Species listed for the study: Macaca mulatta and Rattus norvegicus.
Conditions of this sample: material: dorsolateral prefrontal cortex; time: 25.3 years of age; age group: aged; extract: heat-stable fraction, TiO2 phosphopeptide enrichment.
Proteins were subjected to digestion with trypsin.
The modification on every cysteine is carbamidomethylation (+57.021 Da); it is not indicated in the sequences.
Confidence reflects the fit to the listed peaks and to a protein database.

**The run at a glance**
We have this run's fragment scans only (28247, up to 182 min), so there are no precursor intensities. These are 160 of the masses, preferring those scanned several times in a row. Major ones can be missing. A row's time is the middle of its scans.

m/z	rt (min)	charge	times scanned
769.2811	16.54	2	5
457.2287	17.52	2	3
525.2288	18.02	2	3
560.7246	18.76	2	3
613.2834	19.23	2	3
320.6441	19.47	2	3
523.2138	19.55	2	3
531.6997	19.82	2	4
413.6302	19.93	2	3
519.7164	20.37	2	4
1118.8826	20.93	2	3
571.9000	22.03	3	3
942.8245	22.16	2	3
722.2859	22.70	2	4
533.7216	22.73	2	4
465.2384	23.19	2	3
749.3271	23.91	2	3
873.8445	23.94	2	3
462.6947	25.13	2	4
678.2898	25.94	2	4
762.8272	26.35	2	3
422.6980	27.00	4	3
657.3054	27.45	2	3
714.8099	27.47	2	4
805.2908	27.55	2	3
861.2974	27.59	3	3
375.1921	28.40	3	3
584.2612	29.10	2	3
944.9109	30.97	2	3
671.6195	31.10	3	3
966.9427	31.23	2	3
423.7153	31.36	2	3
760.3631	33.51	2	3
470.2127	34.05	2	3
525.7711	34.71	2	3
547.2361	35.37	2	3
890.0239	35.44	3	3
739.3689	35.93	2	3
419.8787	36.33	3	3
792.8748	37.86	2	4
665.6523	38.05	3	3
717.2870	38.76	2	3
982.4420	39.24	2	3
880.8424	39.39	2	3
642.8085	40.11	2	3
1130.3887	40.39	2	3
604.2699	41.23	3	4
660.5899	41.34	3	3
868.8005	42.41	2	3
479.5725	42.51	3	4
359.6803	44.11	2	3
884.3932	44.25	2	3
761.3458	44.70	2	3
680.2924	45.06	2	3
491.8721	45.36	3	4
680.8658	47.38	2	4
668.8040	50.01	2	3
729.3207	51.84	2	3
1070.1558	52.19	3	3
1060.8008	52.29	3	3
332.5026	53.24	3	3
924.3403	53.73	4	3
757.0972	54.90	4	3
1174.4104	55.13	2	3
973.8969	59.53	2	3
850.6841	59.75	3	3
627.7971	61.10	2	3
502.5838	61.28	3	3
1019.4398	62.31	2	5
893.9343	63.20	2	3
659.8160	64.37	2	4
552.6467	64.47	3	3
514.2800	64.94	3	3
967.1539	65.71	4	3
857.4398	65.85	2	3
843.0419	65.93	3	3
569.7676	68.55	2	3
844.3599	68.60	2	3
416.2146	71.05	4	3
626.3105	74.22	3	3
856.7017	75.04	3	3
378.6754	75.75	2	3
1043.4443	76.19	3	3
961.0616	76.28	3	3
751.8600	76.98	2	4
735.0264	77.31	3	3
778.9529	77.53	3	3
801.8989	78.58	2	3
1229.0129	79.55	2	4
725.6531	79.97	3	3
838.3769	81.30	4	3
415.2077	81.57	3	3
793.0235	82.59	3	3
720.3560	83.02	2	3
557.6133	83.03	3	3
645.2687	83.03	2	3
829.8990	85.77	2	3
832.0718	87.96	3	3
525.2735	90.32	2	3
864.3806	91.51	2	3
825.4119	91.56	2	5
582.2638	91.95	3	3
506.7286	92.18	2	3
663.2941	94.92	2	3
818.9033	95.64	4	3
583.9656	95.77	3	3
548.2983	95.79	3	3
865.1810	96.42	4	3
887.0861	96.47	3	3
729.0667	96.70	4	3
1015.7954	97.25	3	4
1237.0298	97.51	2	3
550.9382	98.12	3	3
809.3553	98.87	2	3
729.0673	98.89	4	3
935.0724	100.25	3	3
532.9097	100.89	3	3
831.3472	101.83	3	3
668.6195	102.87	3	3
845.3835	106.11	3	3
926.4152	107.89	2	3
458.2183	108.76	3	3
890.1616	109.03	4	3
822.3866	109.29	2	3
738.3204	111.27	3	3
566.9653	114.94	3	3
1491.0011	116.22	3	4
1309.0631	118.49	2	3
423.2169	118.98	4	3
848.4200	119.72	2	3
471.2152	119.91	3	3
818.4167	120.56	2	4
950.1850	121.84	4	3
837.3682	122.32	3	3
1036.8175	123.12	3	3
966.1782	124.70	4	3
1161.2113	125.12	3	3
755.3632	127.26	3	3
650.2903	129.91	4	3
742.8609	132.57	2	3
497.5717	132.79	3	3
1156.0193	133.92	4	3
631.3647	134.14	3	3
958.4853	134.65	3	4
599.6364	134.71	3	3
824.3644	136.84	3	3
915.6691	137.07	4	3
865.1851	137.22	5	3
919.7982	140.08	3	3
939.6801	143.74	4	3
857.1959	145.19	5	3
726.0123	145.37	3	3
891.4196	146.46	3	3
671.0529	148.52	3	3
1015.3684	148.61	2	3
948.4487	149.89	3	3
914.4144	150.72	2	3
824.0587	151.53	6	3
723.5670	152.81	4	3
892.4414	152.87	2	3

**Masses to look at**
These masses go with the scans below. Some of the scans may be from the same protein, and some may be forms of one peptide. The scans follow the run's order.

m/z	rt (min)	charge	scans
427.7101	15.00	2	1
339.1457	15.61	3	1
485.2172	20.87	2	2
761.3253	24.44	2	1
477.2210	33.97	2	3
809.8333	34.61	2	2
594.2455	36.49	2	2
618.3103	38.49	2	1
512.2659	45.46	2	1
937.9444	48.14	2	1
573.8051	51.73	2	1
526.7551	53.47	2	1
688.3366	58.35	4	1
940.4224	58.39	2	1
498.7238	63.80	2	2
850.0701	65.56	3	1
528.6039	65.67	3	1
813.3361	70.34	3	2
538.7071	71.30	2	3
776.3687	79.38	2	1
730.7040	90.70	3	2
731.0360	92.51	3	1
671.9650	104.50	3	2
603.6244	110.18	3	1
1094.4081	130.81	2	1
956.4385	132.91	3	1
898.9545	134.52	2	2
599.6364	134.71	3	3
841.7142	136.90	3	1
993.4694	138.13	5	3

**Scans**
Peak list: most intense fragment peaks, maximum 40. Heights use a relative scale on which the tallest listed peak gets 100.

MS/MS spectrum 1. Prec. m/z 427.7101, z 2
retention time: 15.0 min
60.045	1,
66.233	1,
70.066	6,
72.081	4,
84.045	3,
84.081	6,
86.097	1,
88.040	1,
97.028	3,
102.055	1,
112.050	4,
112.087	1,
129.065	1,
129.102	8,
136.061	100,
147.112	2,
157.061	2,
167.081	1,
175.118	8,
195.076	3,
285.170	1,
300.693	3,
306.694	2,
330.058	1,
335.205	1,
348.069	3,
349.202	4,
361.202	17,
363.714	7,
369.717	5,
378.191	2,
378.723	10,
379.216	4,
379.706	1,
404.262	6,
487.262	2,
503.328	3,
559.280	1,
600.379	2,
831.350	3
Fragment ions:
- y1, 175.118
- y3, 404.262
- y4, 503.328
- y5, 600.379
- y5^2+, 300.693
- y6-98^2+, 335.205
- b2-98, 157.061
- a1, 60.045
- p-98^2+, 378.723
- immonium P, 70.066
- immonium V, 72.081
- immonium K-17, 84.081
- immonium R-17, 112.087
Match: SS[Phospho]PVTKR
Chance of being right: 0.95
Could also be: none
Protein: Serine/arginine repetitive matrix protein 1 (SRRM1, F7FWH8)

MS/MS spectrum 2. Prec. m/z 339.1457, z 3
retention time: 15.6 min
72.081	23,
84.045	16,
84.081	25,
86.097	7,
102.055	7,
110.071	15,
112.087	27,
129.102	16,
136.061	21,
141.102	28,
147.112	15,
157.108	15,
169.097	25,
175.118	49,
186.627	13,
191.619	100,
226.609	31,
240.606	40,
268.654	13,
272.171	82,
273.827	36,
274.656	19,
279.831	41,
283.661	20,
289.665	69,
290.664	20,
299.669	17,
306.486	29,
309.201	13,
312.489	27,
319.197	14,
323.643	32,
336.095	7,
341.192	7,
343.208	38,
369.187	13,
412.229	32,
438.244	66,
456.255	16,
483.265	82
Fragment ions:
- y1, 175.118
- y2, 272.171
- b2^2+, 157.108
- b3^2+, 240.606
- y3-98, 341.192
- y4-98, 438.244
- b3-98^2+, 191.619
- b5-98^2+, 323.643
- p-98^3+, 306.486
- immonium R-17, 112.087
Match: RRS[Phospho]PS[Phospho]PR
Chance of being right: 0.99
Could also be: none
Protein: Serine/arginine repetitive matrix protein 1 (SRRM1, F7FWH8)

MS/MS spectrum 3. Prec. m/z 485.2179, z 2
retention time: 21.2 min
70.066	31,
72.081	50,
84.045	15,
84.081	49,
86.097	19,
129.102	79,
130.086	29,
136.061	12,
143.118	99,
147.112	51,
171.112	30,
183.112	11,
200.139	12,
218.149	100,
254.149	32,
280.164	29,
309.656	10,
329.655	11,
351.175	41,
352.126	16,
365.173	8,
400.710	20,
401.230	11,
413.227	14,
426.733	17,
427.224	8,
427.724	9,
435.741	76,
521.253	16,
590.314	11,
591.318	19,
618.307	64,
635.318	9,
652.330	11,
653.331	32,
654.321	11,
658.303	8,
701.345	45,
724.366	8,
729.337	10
Fragment ions:
- y1, 147.112
- y2, 218.149
- y5, 521.253
- y6, 618.307
- y6^2+, 309.656
- b2, 171.112
- b3, 352.126
- y1-18, 129.102
- y1-17, 130.086
- y2-18, 200.139
- y7-98, 701.345
- y7-98^2+, 351.175
- y8-98^2+, 400.710
- b3-98, 254.149
- a2, 143.118
- immonium P, 70.066
- immonium V, 72.081
- immonium E-18, 84.045
- immonium K-17, 84.081
Match: AVT[Phospho]PSSEAK
Chance of being right: 0.99
Could also be: none
Protein: Ataxin 2 (ATXN2, A0A1D5QAR8)

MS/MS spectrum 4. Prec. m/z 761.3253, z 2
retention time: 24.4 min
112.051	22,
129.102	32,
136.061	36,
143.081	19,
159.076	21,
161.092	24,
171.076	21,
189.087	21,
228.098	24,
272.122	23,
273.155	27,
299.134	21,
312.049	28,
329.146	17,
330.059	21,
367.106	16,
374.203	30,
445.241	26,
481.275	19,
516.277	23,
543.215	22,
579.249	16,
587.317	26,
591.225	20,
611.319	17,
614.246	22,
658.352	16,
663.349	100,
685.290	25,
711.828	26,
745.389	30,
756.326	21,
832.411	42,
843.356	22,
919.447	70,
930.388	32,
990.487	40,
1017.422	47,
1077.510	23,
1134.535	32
Fragment ions:
- y5, 543.215
- y6, 614.246
- y7, 685.290
- y8, 756.326
- y9, 843.356
- y10, 930.388
- y11, 1017.422
- b2, 189.087
- y1-18, 129.102
- y3-98, 273.155
- y4-98, 374.203
- y5-98, 445.241
- y6-98, 516.277
- y7-98, 587.317
- y8-98, 658.352
- y10-98, 832.411
- y11-98, 919.447
- y12-98, 990.487
- y13-98, 1077.510
- y13-18^2+, 579.249
- y14-98, 1134.535
- b2-18, 171.076
- b3-18, 272.122
- b4-18, 329.146
- a2, 161.092
- internal-AA, 143.081
- internal-TG, 159.076
Match: TSTGSASSSAAAATGS[Phospho]K
Chance of being right: 0.95
Could also be: none
Protein: CAP-Gly domain containing linker protein 2 (CLIP2, I2CUS1)

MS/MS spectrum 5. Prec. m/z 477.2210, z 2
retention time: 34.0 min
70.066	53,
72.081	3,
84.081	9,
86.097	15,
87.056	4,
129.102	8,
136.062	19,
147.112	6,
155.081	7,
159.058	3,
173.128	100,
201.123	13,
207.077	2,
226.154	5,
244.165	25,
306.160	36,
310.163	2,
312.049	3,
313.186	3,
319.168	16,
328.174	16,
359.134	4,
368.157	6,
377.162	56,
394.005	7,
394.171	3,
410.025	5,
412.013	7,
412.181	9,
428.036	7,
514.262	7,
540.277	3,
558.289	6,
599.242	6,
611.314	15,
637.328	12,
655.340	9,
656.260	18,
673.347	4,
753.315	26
Fragment ions:
- y1, 147.112
- y2, 244.165
- y5, 599.242
- y6, 656.260
- y7, 753.315
- y7^2+, 377.162
- b2, 201.123
- y1-18, 129.102
- y2-18, 226.154
- y3-98, 313.186
- y6-98, 558.289
- y7-98, 655.340
- y7-98^2+, 328.174
- y7-18^2+, 368.157
- a2, 173.128
- internal-PG, 155.081
- immonium P, 70.066
- immonium K-17, 84.081
- immonium L/I, 86.097
Match: SLPGSTS[Phospho]PK
Chance of being right: 0.80
Could also be: SLPGS[Phospho]TSPK (confidence 0.15); SLPGST[Phospho]SPK (confidence 0.05)
Protein: Potassium voltage-gated channel subfamily B member 1 (KCNB1, F7HS63)

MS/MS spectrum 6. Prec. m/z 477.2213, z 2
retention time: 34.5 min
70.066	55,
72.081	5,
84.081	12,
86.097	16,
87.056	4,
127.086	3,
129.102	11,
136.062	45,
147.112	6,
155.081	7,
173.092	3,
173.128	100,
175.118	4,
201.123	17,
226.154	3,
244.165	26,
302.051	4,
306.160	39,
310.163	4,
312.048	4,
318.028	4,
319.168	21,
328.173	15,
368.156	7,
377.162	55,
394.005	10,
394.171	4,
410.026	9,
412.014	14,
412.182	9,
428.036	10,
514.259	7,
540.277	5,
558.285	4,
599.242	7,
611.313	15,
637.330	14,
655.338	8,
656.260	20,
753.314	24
Fragment ions:
- y1, 147.112
- y2, 244.165
- y5, 599.242
- y6, 656.260
- y7, 753.314
- y7^2+, 377.162
- b2, 201.123
- y1-18, 129.102
- y2-18, 226.154
- y6-98, 558.285
- y7-98, 655.338
- y7-98^2+, 328.173
- y7-18^2+, 368.156
- a2, 173.128
- internal-PG-28, 127.086
- internal-PG, 155.081
- immonium P, 70.066
- immonium K-17, 84.081
- immonium L/I, 86.097
Match: SLPGSTS[Phospho]PK
Chance of being right: 0.60
Could also be: SLPGS[Phospho]TSPK (confidence 0.25); SLPGST[Phospho]SPK (confidence 0.10)
Protein: Potassium voltage-gated channel subfamily B member 1 (KCNB1, F7HS63)

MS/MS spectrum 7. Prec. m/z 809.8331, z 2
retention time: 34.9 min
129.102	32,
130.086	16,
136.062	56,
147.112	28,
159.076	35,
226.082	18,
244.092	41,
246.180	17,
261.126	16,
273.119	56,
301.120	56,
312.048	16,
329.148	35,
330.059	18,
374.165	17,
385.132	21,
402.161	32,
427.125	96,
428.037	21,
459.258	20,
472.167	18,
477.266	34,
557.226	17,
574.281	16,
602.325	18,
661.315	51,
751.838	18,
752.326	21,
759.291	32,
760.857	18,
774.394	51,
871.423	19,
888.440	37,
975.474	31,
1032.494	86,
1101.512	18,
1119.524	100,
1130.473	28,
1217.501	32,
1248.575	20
Fragment ions:
- y1, 147.112
- y2, 246.180
- y7, 759.291
- y11, 1130.473
- y12, 1217.501
- b2, 159.076
- b3, 273.119
- b4, 402.161
- y1-18, 129.102
- y1-17, 130.086
- y5-98, 459.258
- y6-98, 574.281
- y7-98, 661.315
- y8-98, 774.394
- y9-98, 888.440
- y10-98, 975.474
- y11-98, 1032.494
- y12-98, 1119.524
- y13-98, 1248.575
- b4-17, 385.132
- b5-17, 472.167
- a4, 374.165
- internal-NE-18, 226.082
- internal-NE, 244.092
Match: TGNESGSNLSDSGS[Phospho]VK
Chance of being right: 0.45
Could also be: TGNESGSNLSDS[Phospho]GSVK (confidence 0.45); TGNESGSNLS[Phospho]DSGSVK (confidence 0.05)
Protein: CAP-Gly domain containing linker protein 2 (CLIP2, I2CUS1)

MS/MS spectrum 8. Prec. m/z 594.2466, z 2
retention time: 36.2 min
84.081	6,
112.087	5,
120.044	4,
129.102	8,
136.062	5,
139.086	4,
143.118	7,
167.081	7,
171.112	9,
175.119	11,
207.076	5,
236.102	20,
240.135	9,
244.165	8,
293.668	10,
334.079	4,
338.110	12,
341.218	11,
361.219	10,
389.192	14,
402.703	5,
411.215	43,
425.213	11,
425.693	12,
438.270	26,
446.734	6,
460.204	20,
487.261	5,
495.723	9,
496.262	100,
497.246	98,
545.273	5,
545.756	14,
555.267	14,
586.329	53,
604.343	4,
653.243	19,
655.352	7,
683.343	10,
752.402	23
Fragment ions:
- y1, 175.119
- y3, 361.219
- y5, 586.329
- y5^2+, 293.668
- y7^2+, 425.693
- b2, 171.112
- b3, 338.110
- y6-98, 655.352
- y7-98, 752.402
- y8-98^2+, 460.204
- y9-98^2+, 495.723
- b3-98, 240.135
- a2, 143.118
- immonium R-17, 112.087
Match: VAS[Phospho]PS[Phospho]PQSVR
Chance of being right: 0.99
Could also be: none
Protein: Serine/arginine repetitive matrix protein 1 (SRRM1, F7FWH8)

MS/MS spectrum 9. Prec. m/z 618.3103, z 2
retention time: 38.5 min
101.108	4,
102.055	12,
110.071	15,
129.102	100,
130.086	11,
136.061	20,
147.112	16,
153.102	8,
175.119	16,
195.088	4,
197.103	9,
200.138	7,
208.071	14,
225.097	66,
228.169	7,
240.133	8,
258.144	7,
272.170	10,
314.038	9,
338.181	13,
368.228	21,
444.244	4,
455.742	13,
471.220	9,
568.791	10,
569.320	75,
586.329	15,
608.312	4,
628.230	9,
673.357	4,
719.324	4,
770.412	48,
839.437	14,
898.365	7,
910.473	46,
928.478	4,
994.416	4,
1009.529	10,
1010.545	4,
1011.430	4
Fragment ions:
- y1, 175.119
- y5, 586.329
- y6, 673.357
- y7, 770.412
- b2, 228.169
- y8-98, 839.437
- y9-98, 910.473
- y9-98^2+, 455.742
- y10-98, 1009.529
- b4-98, 368.228
- a1, 101.108
- p-98^2+, 569.320
Match: KVAS[Phospho]PSPQSVR
Chance of being right: 0.99
Could also be: none
Protein: Serine/arginine repetitive matrix protein 1 (SRRM1, F7FWH8)

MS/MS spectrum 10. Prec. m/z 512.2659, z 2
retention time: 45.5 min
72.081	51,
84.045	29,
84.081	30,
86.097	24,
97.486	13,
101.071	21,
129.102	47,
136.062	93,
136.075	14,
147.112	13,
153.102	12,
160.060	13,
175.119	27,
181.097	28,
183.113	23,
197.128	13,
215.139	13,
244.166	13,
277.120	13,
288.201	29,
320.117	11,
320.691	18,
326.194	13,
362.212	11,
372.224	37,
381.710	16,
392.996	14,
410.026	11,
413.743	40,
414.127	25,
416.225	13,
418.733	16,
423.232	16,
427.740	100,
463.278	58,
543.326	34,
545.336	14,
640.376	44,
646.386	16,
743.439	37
Fragment ions:
- y1, 175.119
- y2, 288.201
- y4, 545.336
- y5, 646.386
- y6, 743.439
- y6^2+, 372.224
- y7-98^2+, 413.743
- b2-98, 183.113
- p-98^2+, 463.278
- immonium V, 72.081
- immonium E-18, 84.045
- immonium K-17, 84.081
- immonium L/I, 86.097
Match: VT[Phospho]PTKELR
Chance of being right: 0.99
Could also be: none
Protein: Amphiphysin (AMPH, F7GZS4)

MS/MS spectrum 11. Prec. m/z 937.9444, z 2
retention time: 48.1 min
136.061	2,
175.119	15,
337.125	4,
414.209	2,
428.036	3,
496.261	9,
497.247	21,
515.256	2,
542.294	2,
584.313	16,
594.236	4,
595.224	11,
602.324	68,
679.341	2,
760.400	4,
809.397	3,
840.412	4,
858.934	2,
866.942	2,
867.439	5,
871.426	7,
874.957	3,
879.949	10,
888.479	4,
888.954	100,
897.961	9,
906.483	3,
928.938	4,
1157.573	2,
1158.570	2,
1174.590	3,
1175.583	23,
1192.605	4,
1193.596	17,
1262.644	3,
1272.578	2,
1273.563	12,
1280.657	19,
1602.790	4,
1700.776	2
Fragment ions:
- y1, 175.119
- y13, 1602.790
- b5, 515.256
- b15, 1700.776
- b5-18, 497.247
- p-18^2+, 928.938
Match: GNTNKFYMLDSRSADR
Chance of being right: 0.60
Could also be: none of these (confidence 0.40)
Protein: Kelch domain-containing protein 2 (Klhdc2, Q3KRE6, Rattus norvegicus), if the peptide is right

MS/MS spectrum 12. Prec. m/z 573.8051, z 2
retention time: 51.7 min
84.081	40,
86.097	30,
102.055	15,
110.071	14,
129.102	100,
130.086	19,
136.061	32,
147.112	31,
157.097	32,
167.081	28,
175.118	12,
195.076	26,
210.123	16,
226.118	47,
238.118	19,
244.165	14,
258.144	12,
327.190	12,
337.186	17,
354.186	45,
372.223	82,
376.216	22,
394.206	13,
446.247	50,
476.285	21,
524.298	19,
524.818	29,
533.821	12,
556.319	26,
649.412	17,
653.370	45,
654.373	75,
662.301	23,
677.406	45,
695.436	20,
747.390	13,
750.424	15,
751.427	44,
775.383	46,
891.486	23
Fragment ions:
- y1, 147.112
- y3, 372.223
- y6, 695.436
- b5, 662.301
- b6, 775.383
- y1-18, 129.102
- y1-17, 130.086
- y2-17, 258.144
- b3-98, 354.186
- b6-98, 677.406
- a6, 747.390
- p-98^2+, 524.818
- immonium K-17, 84.081
- immonium L/I, 86.097
Match: RQS[Phospho]PLLPQK
Chance of being right: 0.99
Could also be: none
Protein: SET nuclear proto-oncogene (SET, F6WIQ0)

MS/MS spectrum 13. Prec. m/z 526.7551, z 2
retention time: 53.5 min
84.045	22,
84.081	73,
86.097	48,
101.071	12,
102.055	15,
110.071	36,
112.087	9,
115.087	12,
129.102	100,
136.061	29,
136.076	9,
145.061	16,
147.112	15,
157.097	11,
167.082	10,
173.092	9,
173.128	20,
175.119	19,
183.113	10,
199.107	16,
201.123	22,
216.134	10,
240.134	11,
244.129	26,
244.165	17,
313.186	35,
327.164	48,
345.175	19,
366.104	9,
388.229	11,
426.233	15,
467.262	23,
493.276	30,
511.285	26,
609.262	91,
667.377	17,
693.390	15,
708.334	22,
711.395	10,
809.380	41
Fragment ions:
- y1, 147.112
- y2, 244.165
- y5, 609.262
- y6, 708.334
- y7, 809.380
- b2, 145.061
- b3, 244.129
- b4, 345.175
- y1-18, 129.102
- y3-98, 313.186
- y5-98, 511.285
- y7-98, 711.395
- b4-18, 327.164
- b5-18, 426.233
- a3, 216.134
- internal-PTS[Phospho], 366.104
- immonium K-17, 84.081
Match: SGVTVPTS[Phospho]PK
Chance of being right: 0.98
Could also be: none
Protein: Programmed cell death protein 4 (PDCD4, G7N146)

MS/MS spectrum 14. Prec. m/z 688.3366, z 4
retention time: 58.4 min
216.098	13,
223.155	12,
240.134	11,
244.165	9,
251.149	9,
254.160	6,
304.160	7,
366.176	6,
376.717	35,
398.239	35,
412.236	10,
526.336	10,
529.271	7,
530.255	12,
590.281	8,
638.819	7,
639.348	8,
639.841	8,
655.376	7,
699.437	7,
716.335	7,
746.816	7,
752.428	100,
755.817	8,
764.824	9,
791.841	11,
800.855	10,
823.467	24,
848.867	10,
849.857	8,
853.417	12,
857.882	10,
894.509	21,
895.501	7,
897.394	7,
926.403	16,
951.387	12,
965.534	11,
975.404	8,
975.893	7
Fragment ions:
- y2, 244.165
- y4, 398.239
- y5, 526.336
- y6, 655.376
- y7, 752.428
- y7^2+, 376.717
- y8, 823.467
- y8^2+, 412.236
- y9, 894.509
- y10, 965.534
- b15-18^2+, 764.824
- b17-18^2+, 848.867
- internal-QS, 216.098
- internal-LH-28, 223.155
- internal-PAA, 240.134
- internal-LH, 251.149
Match: EGSPLHKQSSGPSSS[Phospho]PAAAAAPEKPGPK
Chance of being right: 0.35
Could also be: EGS[Phospho]PLHKQSSGPSSSPAAAAAPEKPGPK (confidence 0.25); EGSPLHKQSS[Phospho]GPSSSPAAAAAPEKPGPK (confidence 0.10); EGSPLHKQSSGPSS[Phospho]SPAAAAAPEKPGPK (confidence 0.10); none of these (confidence 0.20)
Protein: CAP-Gly domain containing linker protein 2 (CLIP2, I2CUS1), if the peptide is right

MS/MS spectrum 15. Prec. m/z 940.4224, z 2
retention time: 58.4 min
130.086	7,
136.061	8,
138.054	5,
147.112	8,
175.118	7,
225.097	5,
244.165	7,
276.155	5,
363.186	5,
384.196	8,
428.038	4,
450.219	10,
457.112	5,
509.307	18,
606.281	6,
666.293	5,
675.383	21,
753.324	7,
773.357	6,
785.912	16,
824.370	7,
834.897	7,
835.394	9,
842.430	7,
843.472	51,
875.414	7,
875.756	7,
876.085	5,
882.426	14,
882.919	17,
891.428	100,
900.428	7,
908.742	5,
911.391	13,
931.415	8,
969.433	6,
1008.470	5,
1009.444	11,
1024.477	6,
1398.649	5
Fragment ions:
- y1, 147.112
- y2, 276.155
- y3, 363.186
- y4, 450.219
- y6, 666.293
- y7, 753.324
- y9, 911.391
- y10, 1024.477
- y14, 1398.649
- b9, 969.433
- y1-17, 130.086
- b4-98, 384.196
- p-98^2+, 891.428
- p-18^2+, 931.415
Match: RTGS[Phospho]SSSILSASSESSEK
Chance of being right: 0.60
Could also be: RT[Phospho]GSSSSILSASSESSEK (confidence 0.15); RTGSS[Phospho]SSILSASSESSEK (confidence 0.05); RTGSSS[Phospho]SILSASSESSEK (confidence 0.05)
Protein: Adenomatous polyposis coli protein (EGK_16751, G7MVJ3)

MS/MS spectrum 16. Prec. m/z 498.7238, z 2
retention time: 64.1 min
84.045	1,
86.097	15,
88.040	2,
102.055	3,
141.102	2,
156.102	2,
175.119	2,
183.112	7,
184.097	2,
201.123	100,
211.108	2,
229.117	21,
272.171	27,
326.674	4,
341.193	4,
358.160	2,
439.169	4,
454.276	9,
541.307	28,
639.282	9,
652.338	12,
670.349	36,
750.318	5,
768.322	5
Fragment ions:
- y1, 175.119
- y2, 272.171
- y3, 439.169
- y5, 639.282
- y6, 768.322
- b2, 229.117
- b3, 358.160
- y3-98, 341.193
- y4-98, 454.276
- y5-98, 541.307
- y6-98, 670.349
- y6-18, 750.318
- b2-18, 211.108
- a1, 88.040
- a2, 201.123
- immonium E-18, 84.045
- immonium L/I, 86.097
- immonium E, 102.055
Match: DLESLS[Phospho]PR
Chance of being right: 0.99
Could also be: none
Protein: Protein FAM131B (EGK_14276, G7MN60)

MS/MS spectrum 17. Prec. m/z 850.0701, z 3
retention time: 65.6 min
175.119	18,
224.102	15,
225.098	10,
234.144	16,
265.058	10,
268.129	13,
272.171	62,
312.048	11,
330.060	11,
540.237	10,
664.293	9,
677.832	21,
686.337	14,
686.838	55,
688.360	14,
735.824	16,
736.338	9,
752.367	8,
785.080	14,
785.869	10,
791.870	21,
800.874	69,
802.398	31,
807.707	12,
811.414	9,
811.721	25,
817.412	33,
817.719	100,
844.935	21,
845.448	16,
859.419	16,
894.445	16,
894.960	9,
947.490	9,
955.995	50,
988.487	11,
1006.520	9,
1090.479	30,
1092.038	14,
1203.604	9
Fragment ions:
- y2, 234.144
- y6, 688.360
- y7, 802.398
- y8, 859.419
- y11, 1203.604
- y18^2+, 955.995
- y19^2+, 1006.520
- y21^2+, 1092.038
- b2, 265.058
- y13-18^2+, 686.337
- y13-17^2+, 686.838
- y18-17^2+, 947.490
- b3-98, 268.129
- b6-98, 540.237
- p-98^3+, 817.412
Match: S[Phospho]PTGNTPPVIDSVSEKGNPNKDSK
Chance of being right: 0.85
Could also be: none of these (confidence 0.15)
Protein: Adenomatous polyposis coli protein (EGK_16751, G7MVJ3)

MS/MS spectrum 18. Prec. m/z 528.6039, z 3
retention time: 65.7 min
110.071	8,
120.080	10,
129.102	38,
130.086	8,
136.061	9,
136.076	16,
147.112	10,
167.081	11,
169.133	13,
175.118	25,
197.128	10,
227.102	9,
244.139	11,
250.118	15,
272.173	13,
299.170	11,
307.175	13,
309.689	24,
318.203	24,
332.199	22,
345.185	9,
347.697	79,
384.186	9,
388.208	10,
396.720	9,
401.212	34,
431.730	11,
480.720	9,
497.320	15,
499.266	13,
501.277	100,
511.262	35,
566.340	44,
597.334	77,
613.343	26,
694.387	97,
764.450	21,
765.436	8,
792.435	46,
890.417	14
Fragment ions:
- y1, 175.118
- y3, 401.212
- y5, 597.334
- y5^2+, 299.170
- y6, 694.387
- y6^2+, 347.697
- b4, 497.320
- b7, 890.417
- y3-17, 384.186
- b5-98, 566.340
- b6-98^2+, 332.199
- b7-98, 792.435
- b7-98^2+, 396.720
- internal-PV-28, 169.133
- internal-PV, 197.128
- internal-PE, 227.102
Match: LRVQS[Phospho]PEPPVPER
Chance of being right: 0.99
Could also be: none
Protein: Protein scribble homolog (EGK_19345, G7N097)

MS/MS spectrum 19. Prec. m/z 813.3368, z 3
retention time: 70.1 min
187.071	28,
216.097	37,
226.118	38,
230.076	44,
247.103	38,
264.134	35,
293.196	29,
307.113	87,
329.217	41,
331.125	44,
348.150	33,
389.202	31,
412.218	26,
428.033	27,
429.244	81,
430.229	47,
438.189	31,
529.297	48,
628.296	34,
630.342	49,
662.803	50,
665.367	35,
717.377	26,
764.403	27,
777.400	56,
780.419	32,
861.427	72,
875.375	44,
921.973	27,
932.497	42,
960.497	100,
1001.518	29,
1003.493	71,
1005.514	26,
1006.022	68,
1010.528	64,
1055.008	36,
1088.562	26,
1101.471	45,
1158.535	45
Fragment ions:
- y2, 247.103
- y3, 348.150
- b4, 430.229
- b5, 529.297
- b6, 630.342
- b7, 717.377
- b9, 861.427
- b10, 960.497
- b11, 1088.562
- y2-17, 230.076
- y3-17, 331.125
- b4-18, 412.218
- a10, 932.497
Match: KVSDVTSSGVQS[Phospho]FDEEEGETNN
Chance of being right: 0.90
Could also be: none
Protein: Protein FAM131B (EGK_14276, G7MN60)

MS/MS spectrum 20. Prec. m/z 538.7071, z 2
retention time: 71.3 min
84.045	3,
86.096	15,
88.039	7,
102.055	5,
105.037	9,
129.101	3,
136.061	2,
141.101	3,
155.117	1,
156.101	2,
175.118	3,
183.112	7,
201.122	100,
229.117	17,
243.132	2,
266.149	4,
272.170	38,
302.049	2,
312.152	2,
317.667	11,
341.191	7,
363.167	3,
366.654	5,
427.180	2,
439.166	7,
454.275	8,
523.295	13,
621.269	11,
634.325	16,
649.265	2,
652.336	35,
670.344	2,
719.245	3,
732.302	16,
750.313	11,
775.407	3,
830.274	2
Relative to scan 16, the neutral mass is about 79.97 Da heavier. Recurring here: scan 16's b2, y1, y2 and y3. Shifted by that mass: that scan's y5 to 719.245.
Fragment ions:
- y1, 175.118
- y2, 272.170
- y3, 439.166
- y5, 719.245
- b2, 229.117
- y3-98, 341.191
- y4-98, 454.275
- y5-98, 621.269
- y6-98, 750.313
- y6-18, 830.274
- b4-98, 427.180
- a1, 88.039
- a2, 201.122
- internal-LE, 243.132
- immonium E-18, 84.045
- immonium L/I, 86.096
- immonium E, 102.055
Match: DLES[Phospho]LS[Phospho]PR
Chance of being right: 0.99
Could also be: none
Protein: Protein FAM131B (EGK_14276, G7MN60)

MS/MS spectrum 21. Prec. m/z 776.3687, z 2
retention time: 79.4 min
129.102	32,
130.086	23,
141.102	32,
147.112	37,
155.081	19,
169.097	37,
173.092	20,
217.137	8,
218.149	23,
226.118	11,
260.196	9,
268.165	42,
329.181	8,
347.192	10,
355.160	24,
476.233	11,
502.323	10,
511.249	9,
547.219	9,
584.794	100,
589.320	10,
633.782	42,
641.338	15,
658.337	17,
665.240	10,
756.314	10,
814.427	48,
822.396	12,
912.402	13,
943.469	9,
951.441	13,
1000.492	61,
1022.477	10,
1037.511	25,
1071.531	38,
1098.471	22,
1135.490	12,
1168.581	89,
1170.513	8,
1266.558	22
Fragment ions:
- y1, 147.112
- y2, 218.149
- y3, 347.192
- y4, 476.233
- y5, 589.320
- y6, 756.314
- y8, 912.402
- y10, 1098.471
- y12, 1266.558
- y12^2+, 633.782
- b2, 173.092
- y1-18, 129.102
- y1-17, 130.086
- y3-18, 329.181
- y6-98, 658.337
- y8-98, 814.427
- y9-98, 943.469
- y10-98, 1000.492
- y11-98, 1071.531
- y12-98, 1168.581
- y12-98^2+, 584.794
- y13-98^2+, 641.338
- b2-18, 155.081
- b3-18, 268.165
- internal-PA-28, 141.102
- internal-PA, 169.097
- internal-PAG, 226.118
- internal-PAGE, 355.160
- internal-PAGEGV, 511.249
Match: ATLPAGEGVS[Phospho]LEEAK
Chance of being right: 0.99
Could also be: none
Protein: Amphiphysin (AMPH, F7GZS4)

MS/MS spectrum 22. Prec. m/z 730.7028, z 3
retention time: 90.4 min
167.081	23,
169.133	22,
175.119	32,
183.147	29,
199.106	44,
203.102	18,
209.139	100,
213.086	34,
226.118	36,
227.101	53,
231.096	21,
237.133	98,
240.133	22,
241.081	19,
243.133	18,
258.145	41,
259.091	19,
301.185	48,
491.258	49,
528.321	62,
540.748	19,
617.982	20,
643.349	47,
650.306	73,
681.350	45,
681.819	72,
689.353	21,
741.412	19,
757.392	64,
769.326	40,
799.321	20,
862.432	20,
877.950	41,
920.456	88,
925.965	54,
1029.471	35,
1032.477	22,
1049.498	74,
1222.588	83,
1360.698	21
Fragment ions:
- y5, 528.321
- y6, 643.349
- y7, 757.392
- y8, 920.456
- y9, 1049.498
- y17^3+, 650.306
- y9-17, 1032.477
- y17-98^2+, 925.965
Match: KLPPNLS[Phospho]PTIEYNDGRPAK
Chance of being right: 0.85
Could also be: none of these (confidence 0.15)
Protein: Adenomatous polyposis coli protein (EGK_16751, G7MVJ3)

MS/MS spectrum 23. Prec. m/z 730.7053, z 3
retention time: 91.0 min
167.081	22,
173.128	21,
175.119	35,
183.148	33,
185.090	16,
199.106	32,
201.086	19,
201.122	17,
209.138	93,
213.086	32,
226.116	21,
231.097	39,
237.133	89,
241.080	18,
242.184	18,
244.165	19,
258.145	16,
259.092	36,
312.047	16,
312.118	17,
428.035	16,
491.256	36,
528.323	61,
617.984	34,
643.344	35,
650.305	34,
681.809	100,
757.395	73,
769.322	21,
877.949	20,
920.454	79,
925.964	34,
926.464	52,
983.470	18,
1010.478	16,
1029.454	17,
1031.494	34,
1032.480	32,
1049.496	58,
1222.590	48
Same precursor as scan 22. Recurring here: scan 22's y5, y6, y7, y8, y9 and y17^3+.
Fragment ions:
- y5, 528.323
- y6, 643.344
- y7, 757.395
- y8, 920.454
- y9, 1049.496
- y17^3+, 650.305
- y18^2+, 1031.494
- b2, 242.184
- y2-17, 201.122
- y9-17, 1032.480
- y17-98^2+, 925.964
- y17-98^2+ 13C, 926.464
Match: KLPPNLS[Phospho]PTIEYNDGRPAK
Chance of being right: 0.75
Could also be: KLPPNLSPT[Phospho]IEYNDGRPAK (confidence 0.10)
Protein: Adenomatous polyposis coli protein (EGK_16751, G7MVJ3)

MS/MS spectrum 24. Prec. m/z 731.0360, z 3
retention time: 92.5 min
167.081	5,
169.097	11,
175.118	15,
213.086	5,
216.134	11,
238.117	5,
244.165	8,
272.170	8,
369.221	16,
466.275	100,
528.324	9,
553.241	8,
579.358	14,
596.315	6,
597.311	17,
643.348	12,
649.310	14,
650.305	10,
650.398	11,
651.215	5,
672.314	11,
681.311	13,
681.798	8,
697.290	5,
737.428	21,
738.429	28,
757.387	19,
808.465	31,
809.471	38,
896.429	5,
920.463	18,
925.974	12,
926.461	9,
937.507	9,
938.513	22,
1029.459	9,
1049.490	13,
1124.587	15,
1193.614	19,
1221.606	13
Fragment ions:
- y5, 528.324
- y6, 643.348
- y7, 757.387
- y8, 920.463
- y9, 1049.490
- y17^3+, 650.305
- y17-98^2+, 925.974
- b10-17, 1124.587
Match: KLPPNLS[Phospho]PTIEYNDGRPAK with an M+1 precursor
Chance of being right: 0.70
Could also be: KLPPNLSPT[Phospho]IEYNDGRPAK with an M+1 precursor (confidence 0.20); none of these (confidence 0.10)
Protein: Adenomatous polyposis coli protein (EGK_16751, G7MVJ3)

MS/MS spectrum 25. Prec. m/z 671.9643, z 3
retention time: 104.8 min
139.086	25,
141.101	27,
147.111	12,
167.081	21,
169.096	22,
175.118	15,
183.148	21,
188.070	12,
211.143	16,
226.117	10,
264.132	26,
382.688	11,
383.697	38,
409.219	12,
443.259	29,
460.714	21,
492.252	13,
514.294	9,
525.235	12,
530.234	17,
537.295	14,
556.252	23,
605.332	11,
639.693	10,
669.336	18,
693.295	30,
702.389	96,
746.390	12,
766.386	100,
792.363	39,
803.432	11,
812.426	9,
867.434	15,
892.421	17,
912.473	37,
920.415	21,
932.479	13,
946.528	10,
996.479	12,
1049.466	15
Fragment ions:
- y1, 175.118
- y3, 409.219
- y4, 556.252
- y5, 669.336
- y6, 766.386
- y6^2+, 383.697
- y7, 867.434
- y8, 996.479
- y4-64, 492.252
- y6-64, 702.389
- y7-64, 803.432
- y8-64, 932.479
- b2-98, 167.081
- b3-98, 264.132
- b5-98, 530.234
- b6-98, 693.295
- b7-98, 792.363
- b8-98, 920.415
- b8-98^2+, 460.714
- b9-98, 1049.466
- b9-98^2+, 525.235
- internal-PL-28, 183.148
- internal-PL, 211.143
Match: S[Phospho]PPEHYVQETPLM[Oxidation]FSR
Chance of being right: 0.99
Could also be: none
Protein: Adenomatous polyposis coli protein (EGK_16751, G7MVJ3)

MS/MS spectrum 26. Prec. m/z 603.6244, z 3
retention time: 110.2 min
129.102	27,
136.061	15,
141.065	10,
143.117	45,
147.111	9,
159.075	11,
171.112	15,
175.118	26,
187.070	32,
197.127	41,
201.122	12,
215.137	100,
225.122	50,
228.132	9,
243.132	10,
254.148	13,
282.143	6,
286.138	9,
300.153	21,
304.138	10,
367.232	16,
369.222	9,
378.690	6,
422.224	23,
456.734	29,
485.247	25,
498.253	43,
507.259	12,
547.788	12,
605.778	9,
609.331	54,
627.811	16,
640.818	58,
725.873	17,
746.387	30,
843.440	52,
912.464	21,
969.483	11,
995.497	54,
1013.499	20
Fragment ions:
- y1, 175.118
- y5, 609.331
- y6, 746.387
- y7, 843.440
- y7^2+, 422.224
- y10^2+, 605.778
- b2, 243.132
- b3, 300.153
- y8-98, 912.464
- y8-98^2+, 456.734
- y9-98, 1013.499
- y9-98^2+, 507.259
- b2-18, 225.122
- b3-18, 282.143
- a2, 215.137
- internal-GT-18, 141.065
- internal-LG-28, 143.117
- internal-GT, 159.075
- internal-LG, 171.112
- internal-GE, 187.070
- internal-VT, 201.122
- internal-GLG, 228.132
- internal-GEV, 286.138
Match: ELGLGEVTS[Phospho]PHGTLYR
Chance of being right: 0.99
Could also be: none
Protein: Teneurin-4 (TENM4, A0A5F8A548)

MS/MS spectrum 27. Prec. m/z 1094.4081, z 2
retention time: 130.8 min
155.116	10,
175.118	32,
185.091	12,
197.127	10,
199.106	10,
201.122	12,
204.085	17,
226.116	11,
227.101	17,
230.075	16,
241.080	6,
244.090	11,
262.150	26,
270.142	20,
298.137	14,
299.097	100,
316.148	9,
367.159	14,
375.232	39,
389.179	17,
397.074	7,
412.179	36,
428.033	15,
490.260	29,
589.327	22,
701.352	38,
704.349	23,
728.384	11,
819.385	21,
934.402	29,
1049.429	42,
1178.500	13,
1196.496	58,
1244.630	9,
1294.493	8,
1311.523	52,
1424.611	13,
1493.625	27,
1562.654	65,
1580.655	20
Fragment ions:
- y1, 175.118
- y2, 262.150
- y3, 375.232
- y4, 490.260
- y5, 589.327
- y6, 704.349
- y7, 819.385
- y8, 934.402
- y9, 1049.429
- y10, 1196.496
- y11, 1311.523
- y12, 1424.611
- b2, 230.075
- b3, 397.074
- y10-18, 1178.500
- y11-17, 1294.493
- y13-18, 1493.625
- y14-98, 1580.655
- b3-98, 299.097
- b4-98, 412.179
- internal-SL, 201.122
- internal-SLD-18, 298.137
- internal-SLD, 316.148
Match: NDS[Phospho]LS[Phospho]SLDFDDDDVDLSR
Chance of being right: 0.90
Could also be: NDS[Phospho]LSS[Phospho]LDFDDDDVDLSR (confidence 0.05)
Protein: Adenomatous polyposis coli protein (EGK_16751, G7MVJ3)

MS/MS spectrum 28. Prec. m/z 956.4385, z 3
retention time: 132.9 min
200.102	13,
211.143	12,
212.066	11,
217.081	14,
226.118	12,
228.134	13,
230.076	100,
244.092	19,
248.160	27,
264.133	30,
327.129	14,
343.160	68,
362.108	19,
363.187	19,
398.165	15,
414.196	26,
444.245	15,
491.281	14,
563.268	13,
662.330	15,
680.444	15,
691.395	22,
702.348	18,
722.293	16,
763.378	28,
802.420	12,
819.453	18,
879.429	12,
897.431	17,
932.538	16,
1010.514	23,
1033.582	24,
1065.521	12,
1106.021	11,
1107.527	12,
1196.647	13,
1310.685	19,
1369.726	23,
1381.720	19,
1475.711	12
Fragment ions:
- y2, 248.160
- y3, 363.187
- y4, 491.281
- y6, 691.395
- y7, 819.453
- y8, 932.538
- y9, 1033.582
- y10, 1196.647
- y11, 1310.685
- y12, 1381.720
- b2, 230.076
- b3, 343.160
- b4, 414.196
- y7-17, 802.420
- b2-18, 212.066
- internal-AQ, 200.102
- internal-DT, 217.081
- internal-NL, 228.134
- internal-SLKD, 444.245
Match: DNLAQQS[Phospho]FNMEQANYTIQSLKDTK
Chance of being right: 0.99
Could also be: none
Protein: Charged multivesicular body protein 5 (Chmp5, Q4QQV8, Rattus norvegicus)

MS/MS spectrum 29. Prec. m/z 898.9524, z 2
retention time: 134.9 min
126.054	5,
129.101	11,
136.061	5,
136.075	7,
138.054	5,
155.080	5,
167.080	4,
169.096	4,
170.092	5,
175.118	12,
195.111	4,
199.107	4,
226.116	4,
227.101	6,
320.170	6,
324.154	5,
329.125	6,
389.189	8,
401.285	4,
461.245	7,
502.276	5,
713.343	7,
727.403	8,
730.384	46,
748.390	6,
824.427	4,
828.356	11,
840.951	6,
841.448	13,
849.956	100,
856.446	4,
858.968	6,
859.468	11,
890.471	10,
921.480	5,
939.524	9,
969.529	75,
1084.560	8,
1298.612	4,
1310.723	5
Fragment ions:
- y1, 175.118
- y3, 401.285
- y9, 969.529
- y10, 1084.560
- y12, 1310.723
- b2, 320.170
- b6, 828.356
- b3-98, 389.189
- b4-98, 502.276
- b6-98, 730.384
- p-98^2+, 849.956
- internal-AP, 169.096
- internal-PE-28, 199.107
- internal-PE, 227.101
- immonium Y, 136.075
Match: RYS[Phospho]LIDPSSAPELLR
Chance of being right: 0.99
Could also be: none
Protein: CAP-Gly domain containing linker protein 2 (CLIP2, I2CUS1)

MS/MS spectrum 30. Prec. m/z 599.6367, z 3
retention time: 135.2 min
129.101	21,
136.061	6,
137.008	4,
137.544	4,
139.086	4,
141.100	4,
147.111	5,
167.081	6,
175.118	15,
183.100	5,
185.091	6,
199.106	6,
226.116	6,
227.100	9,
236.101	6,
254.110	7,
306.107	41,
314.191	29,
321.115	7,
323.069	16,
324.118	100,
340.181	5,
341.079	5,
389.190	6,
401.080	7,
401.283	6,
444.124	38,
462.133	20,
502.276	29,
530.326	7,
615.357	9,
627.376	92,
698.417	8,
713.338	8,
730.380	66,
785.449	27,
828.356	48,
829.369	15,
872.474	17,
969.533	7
The same neutral mass as scan 29, at another charge and at about the same time. Recurring here: that scan's b6, y1, y3 and y9.
Fragment ions:
- y1, 175.118
- y3, 401.283
- y4, 530.326
- y5, 627.376
- y5^2+, 314.191
- y6, 698.417
- y7, 785.449
- y8, 872.474
- y9, 969.533
- b5, 713.338
- b6, 828.356
- b3-98, 389.190
- b4-98, 502.276
- b5-98, 615.357
- b6-98, 730.380
- internal-PS-18, 167.081
- internal-PS, 185.091
- internal-PE-28, 199.106
- internal-PE, 227.100
Match: RYS[Phospho]LIDPSSAPELLR
Chance of being right: 0.99
Could also be: none
Protein: CAP-Gly domain containing linker protein 2 (CLIP2, I2CUS1)

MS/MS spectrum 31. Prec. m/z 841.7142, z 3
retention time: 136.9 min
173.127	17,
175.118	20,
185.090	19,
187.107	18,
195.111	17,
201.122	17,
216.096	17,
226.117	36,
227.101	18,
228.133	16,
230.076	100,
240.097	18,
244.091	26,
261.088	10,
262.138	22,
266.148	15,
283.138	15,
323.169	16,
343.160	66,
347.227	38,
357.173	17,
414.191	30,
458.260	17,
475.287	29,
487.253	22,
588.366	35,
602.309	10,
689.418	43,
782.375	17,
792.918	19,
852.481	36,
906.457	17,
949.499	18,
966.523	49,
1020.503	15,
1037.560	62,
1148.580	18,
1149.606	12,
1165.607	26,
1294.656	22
Against scan 28, this peptide measures about 344.17 Da lighter. Recurring here: scan 28's b2, b3 and b4. Moved by the same mass: scan 28's y6 to 347.227 (y3 here), y7 to 475.287 (y4 here), y8 to 588.366 (y5 here), y9 to 689.418 (y6 here), y10 to 852.481 (y7 here).
Fragment ions:
- y3, 347.227
- y4, 475.287
- y5, 588.366
- y6, 689.418
- y7, 852.481
- y8, 966.523
- y9, 1037.560
- y10, 1165.607
- y11, 1294.656
- b2, 230.076
- b3, 343.160
- b4, 414.191
- y4-17, 458.260
- y8-17, 949.499
- y10-17, 1148.580
- internal-SL-28, 173.127
- internal-SL, 201.122
- internal-QS, 216.096
- internal-NL, 228.133
- internal-ME, 261.088
Match: DNLAQQS[Phospho]FNMEQANYTIQSLK
Chance of being right: 0.99
Could also be: none
Protein: Charged multivesicular body protein 5 (Chmp5, Q4QQV8, Rattus norvegicus)

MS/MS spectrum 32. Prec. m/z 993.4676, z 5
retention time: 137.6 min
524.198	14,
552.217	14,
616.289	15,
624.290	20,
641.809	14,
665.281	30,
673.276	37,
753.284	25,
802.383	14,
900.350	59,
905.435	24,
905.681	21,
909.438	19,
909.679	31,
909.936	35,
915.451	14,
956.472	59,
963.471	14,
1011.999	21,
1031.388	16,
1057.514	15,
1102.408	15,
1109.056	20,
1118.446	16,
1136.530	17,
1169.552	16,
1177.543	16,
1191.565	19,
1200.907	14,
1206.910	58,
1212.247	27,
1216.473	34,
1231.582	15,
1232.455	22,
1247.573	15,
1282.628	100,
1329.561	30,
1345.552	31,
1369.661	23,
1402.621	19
Fragment ions: no ion series assigned
Match: no confident match

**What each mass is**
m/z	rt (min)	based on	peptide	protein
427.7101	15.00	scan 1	SS[Phospho]PVTKR	SRRM1
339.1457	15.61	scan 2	RRS[Phospho]PS[Phospho]PR	SRRM1
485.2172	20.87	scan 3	AVT[Phospho]PSSEAK	ATXN2
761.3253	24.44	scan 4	TSTGSASSSAAAATGS[Phospho]K	CLIP2
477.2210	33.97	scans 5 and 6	SLPGSTS[Phospho]PK (site uncertain)	KCNB1
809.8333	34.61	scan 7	TGNESGSNLSDSGS[Phospho]VK (site uncertain)	CLIP2
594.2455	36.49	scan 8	VAS[Phospho]PS[Phospho]PQSVR	SRRM1
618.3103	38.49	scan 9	KVAS[Phospho]PSPQSVR	SRRM1
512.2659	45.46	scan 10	VT[Phospho]PTKELR	AMPH
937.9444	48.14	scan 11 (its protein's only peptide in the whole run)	GNTNKFYMLDSRSADR (uncertain)	Klhdc2, if the peptide is right (rests on one peptide)
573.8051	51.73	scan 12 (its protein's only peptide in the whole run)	RQS[Phospho]PLLPQK	SET (rests on one peptide)
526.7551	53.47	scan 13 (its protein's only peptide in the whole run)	SGVTVPTS[Phospho]PK	PDCD4 (rests on one peptide)
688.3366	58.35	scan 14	EGSPLHKQSSGPSSS[Phospho]PAAAAAPEKPGPK (only a guess)	CLIP2, if the peptide is right
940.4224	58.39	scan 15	RTGS[Phospho]SSSILSASSESSEK (site uncertain)	Adenomatous polyposis coli protein (G7MVJ3)
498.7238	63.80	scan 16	DLESLS[Phospho]PR	Protein FAM131B (G7MN60)
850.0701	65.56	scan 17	S[Phospho]PTGNTPPVIDSVSEKGNPNKDSK	Adenomatous polyposis coli protein (G7MVJ3)
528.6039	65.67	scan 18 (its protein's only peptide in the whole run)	LRVQS[Phospho]PEPPVPER	Protein scribble homolog (G7N097) (rests on one peptide)
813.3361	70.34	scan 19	KVSDVTSSGVQS[Phospho]FDEEEGETNN	Protein FAM131B (G7MN60)
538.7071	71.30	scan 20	DLES[Phospho]LS[Phospho]PR	Protein FAM131B (G7MN60)
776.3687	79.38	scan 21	ATLPAGEGVS[Phospho]LEEAK	AMPH
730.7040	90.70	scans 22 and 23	KLPPNLS[Phospho]PTIEYNDGRPAK	Adenomatous polyposis coli protein (G7MVJ3)
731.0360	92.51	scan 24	KLPPNLS[Phospho]PTIEYNDGRPAK with an M+1 precursor (site uncertain)	Adenomatous polyposis coli protein (G7MVJ3)
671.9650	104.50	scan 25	S[Phospho]PPEHYVQETPLM[Oxidation]FSR	Adenomatous polyposis coli protein (G7MVJ3)
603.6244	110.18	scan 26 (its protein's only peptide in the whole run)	ELGLGEVTS[Phospho]PHGTLYR	TENM4 (rests on one peptide)
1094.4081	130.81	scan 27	NDS[Phospho]LS[Phospho]SLDFDDDDVDLSR (site uncertain)	Adenomatous polyposis coli protein (G7MVJ3)
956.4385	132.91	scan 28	DNLAQQS[Phospho]FNMEQANYTIQSLKDTK	Chmp5
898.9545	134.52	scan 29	RYS[Phospho]LIDPSSAPELLR	CLIP2
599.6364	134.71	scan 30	RYS[Phospho]LIDPSSAPELLR	CLIP2
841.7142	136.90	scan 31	DNLAQQS[Phospho]FNMEQANYTIQSLK	Chmp5
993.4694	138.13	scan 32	unassigned	-

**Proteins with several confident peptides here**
- Scans 1, 2, 8 and 9: 4 peptides of Serine/arginine repetitive matrix protein 1 (SRRM1, F7FWH8). These scans cover residues 590-596, 647-653 and 737-747 of its 906 residues.
- Scans 4, 7, 29 and 30: 3 peptides of CAP-Gly domain containing linker protein 2 (CLIP2, I2CUS1). These scans cover residues 23-39, 198-213 and 971-985 of its 1046 residues. Scan 14 may belong here too.
- Scans 10 and 21: 2 peptides of Amphiphysin (AMPH, F7GZS4). These scans cover residues 309-316 and 497-511 of its 694 residues.
- Scans 15, 17, 22, 23, 24, 25 and 27: 5 peptides of Adenomatous polyposis coli protein (EGK_16751, G7MVJ3). These scans cover residues 1465-1480, 1953-1970, 2601-2619, 2661-2678 and 2769-2792 of its 2937 residues.
- Scans 16, 19 and 20: 2 peptides of Protein FAM131B (EGK_14276, G7MN60). These scans cover residues 292-299 and 311-332 of its 332 residues.
- Scans 28 and 31: 2 peptides of Charged multivesicular body protein 5 (Chmp5, Q4QQV8, Rattus norvegicus). These scans cover residues 80-103 of its 219 residues.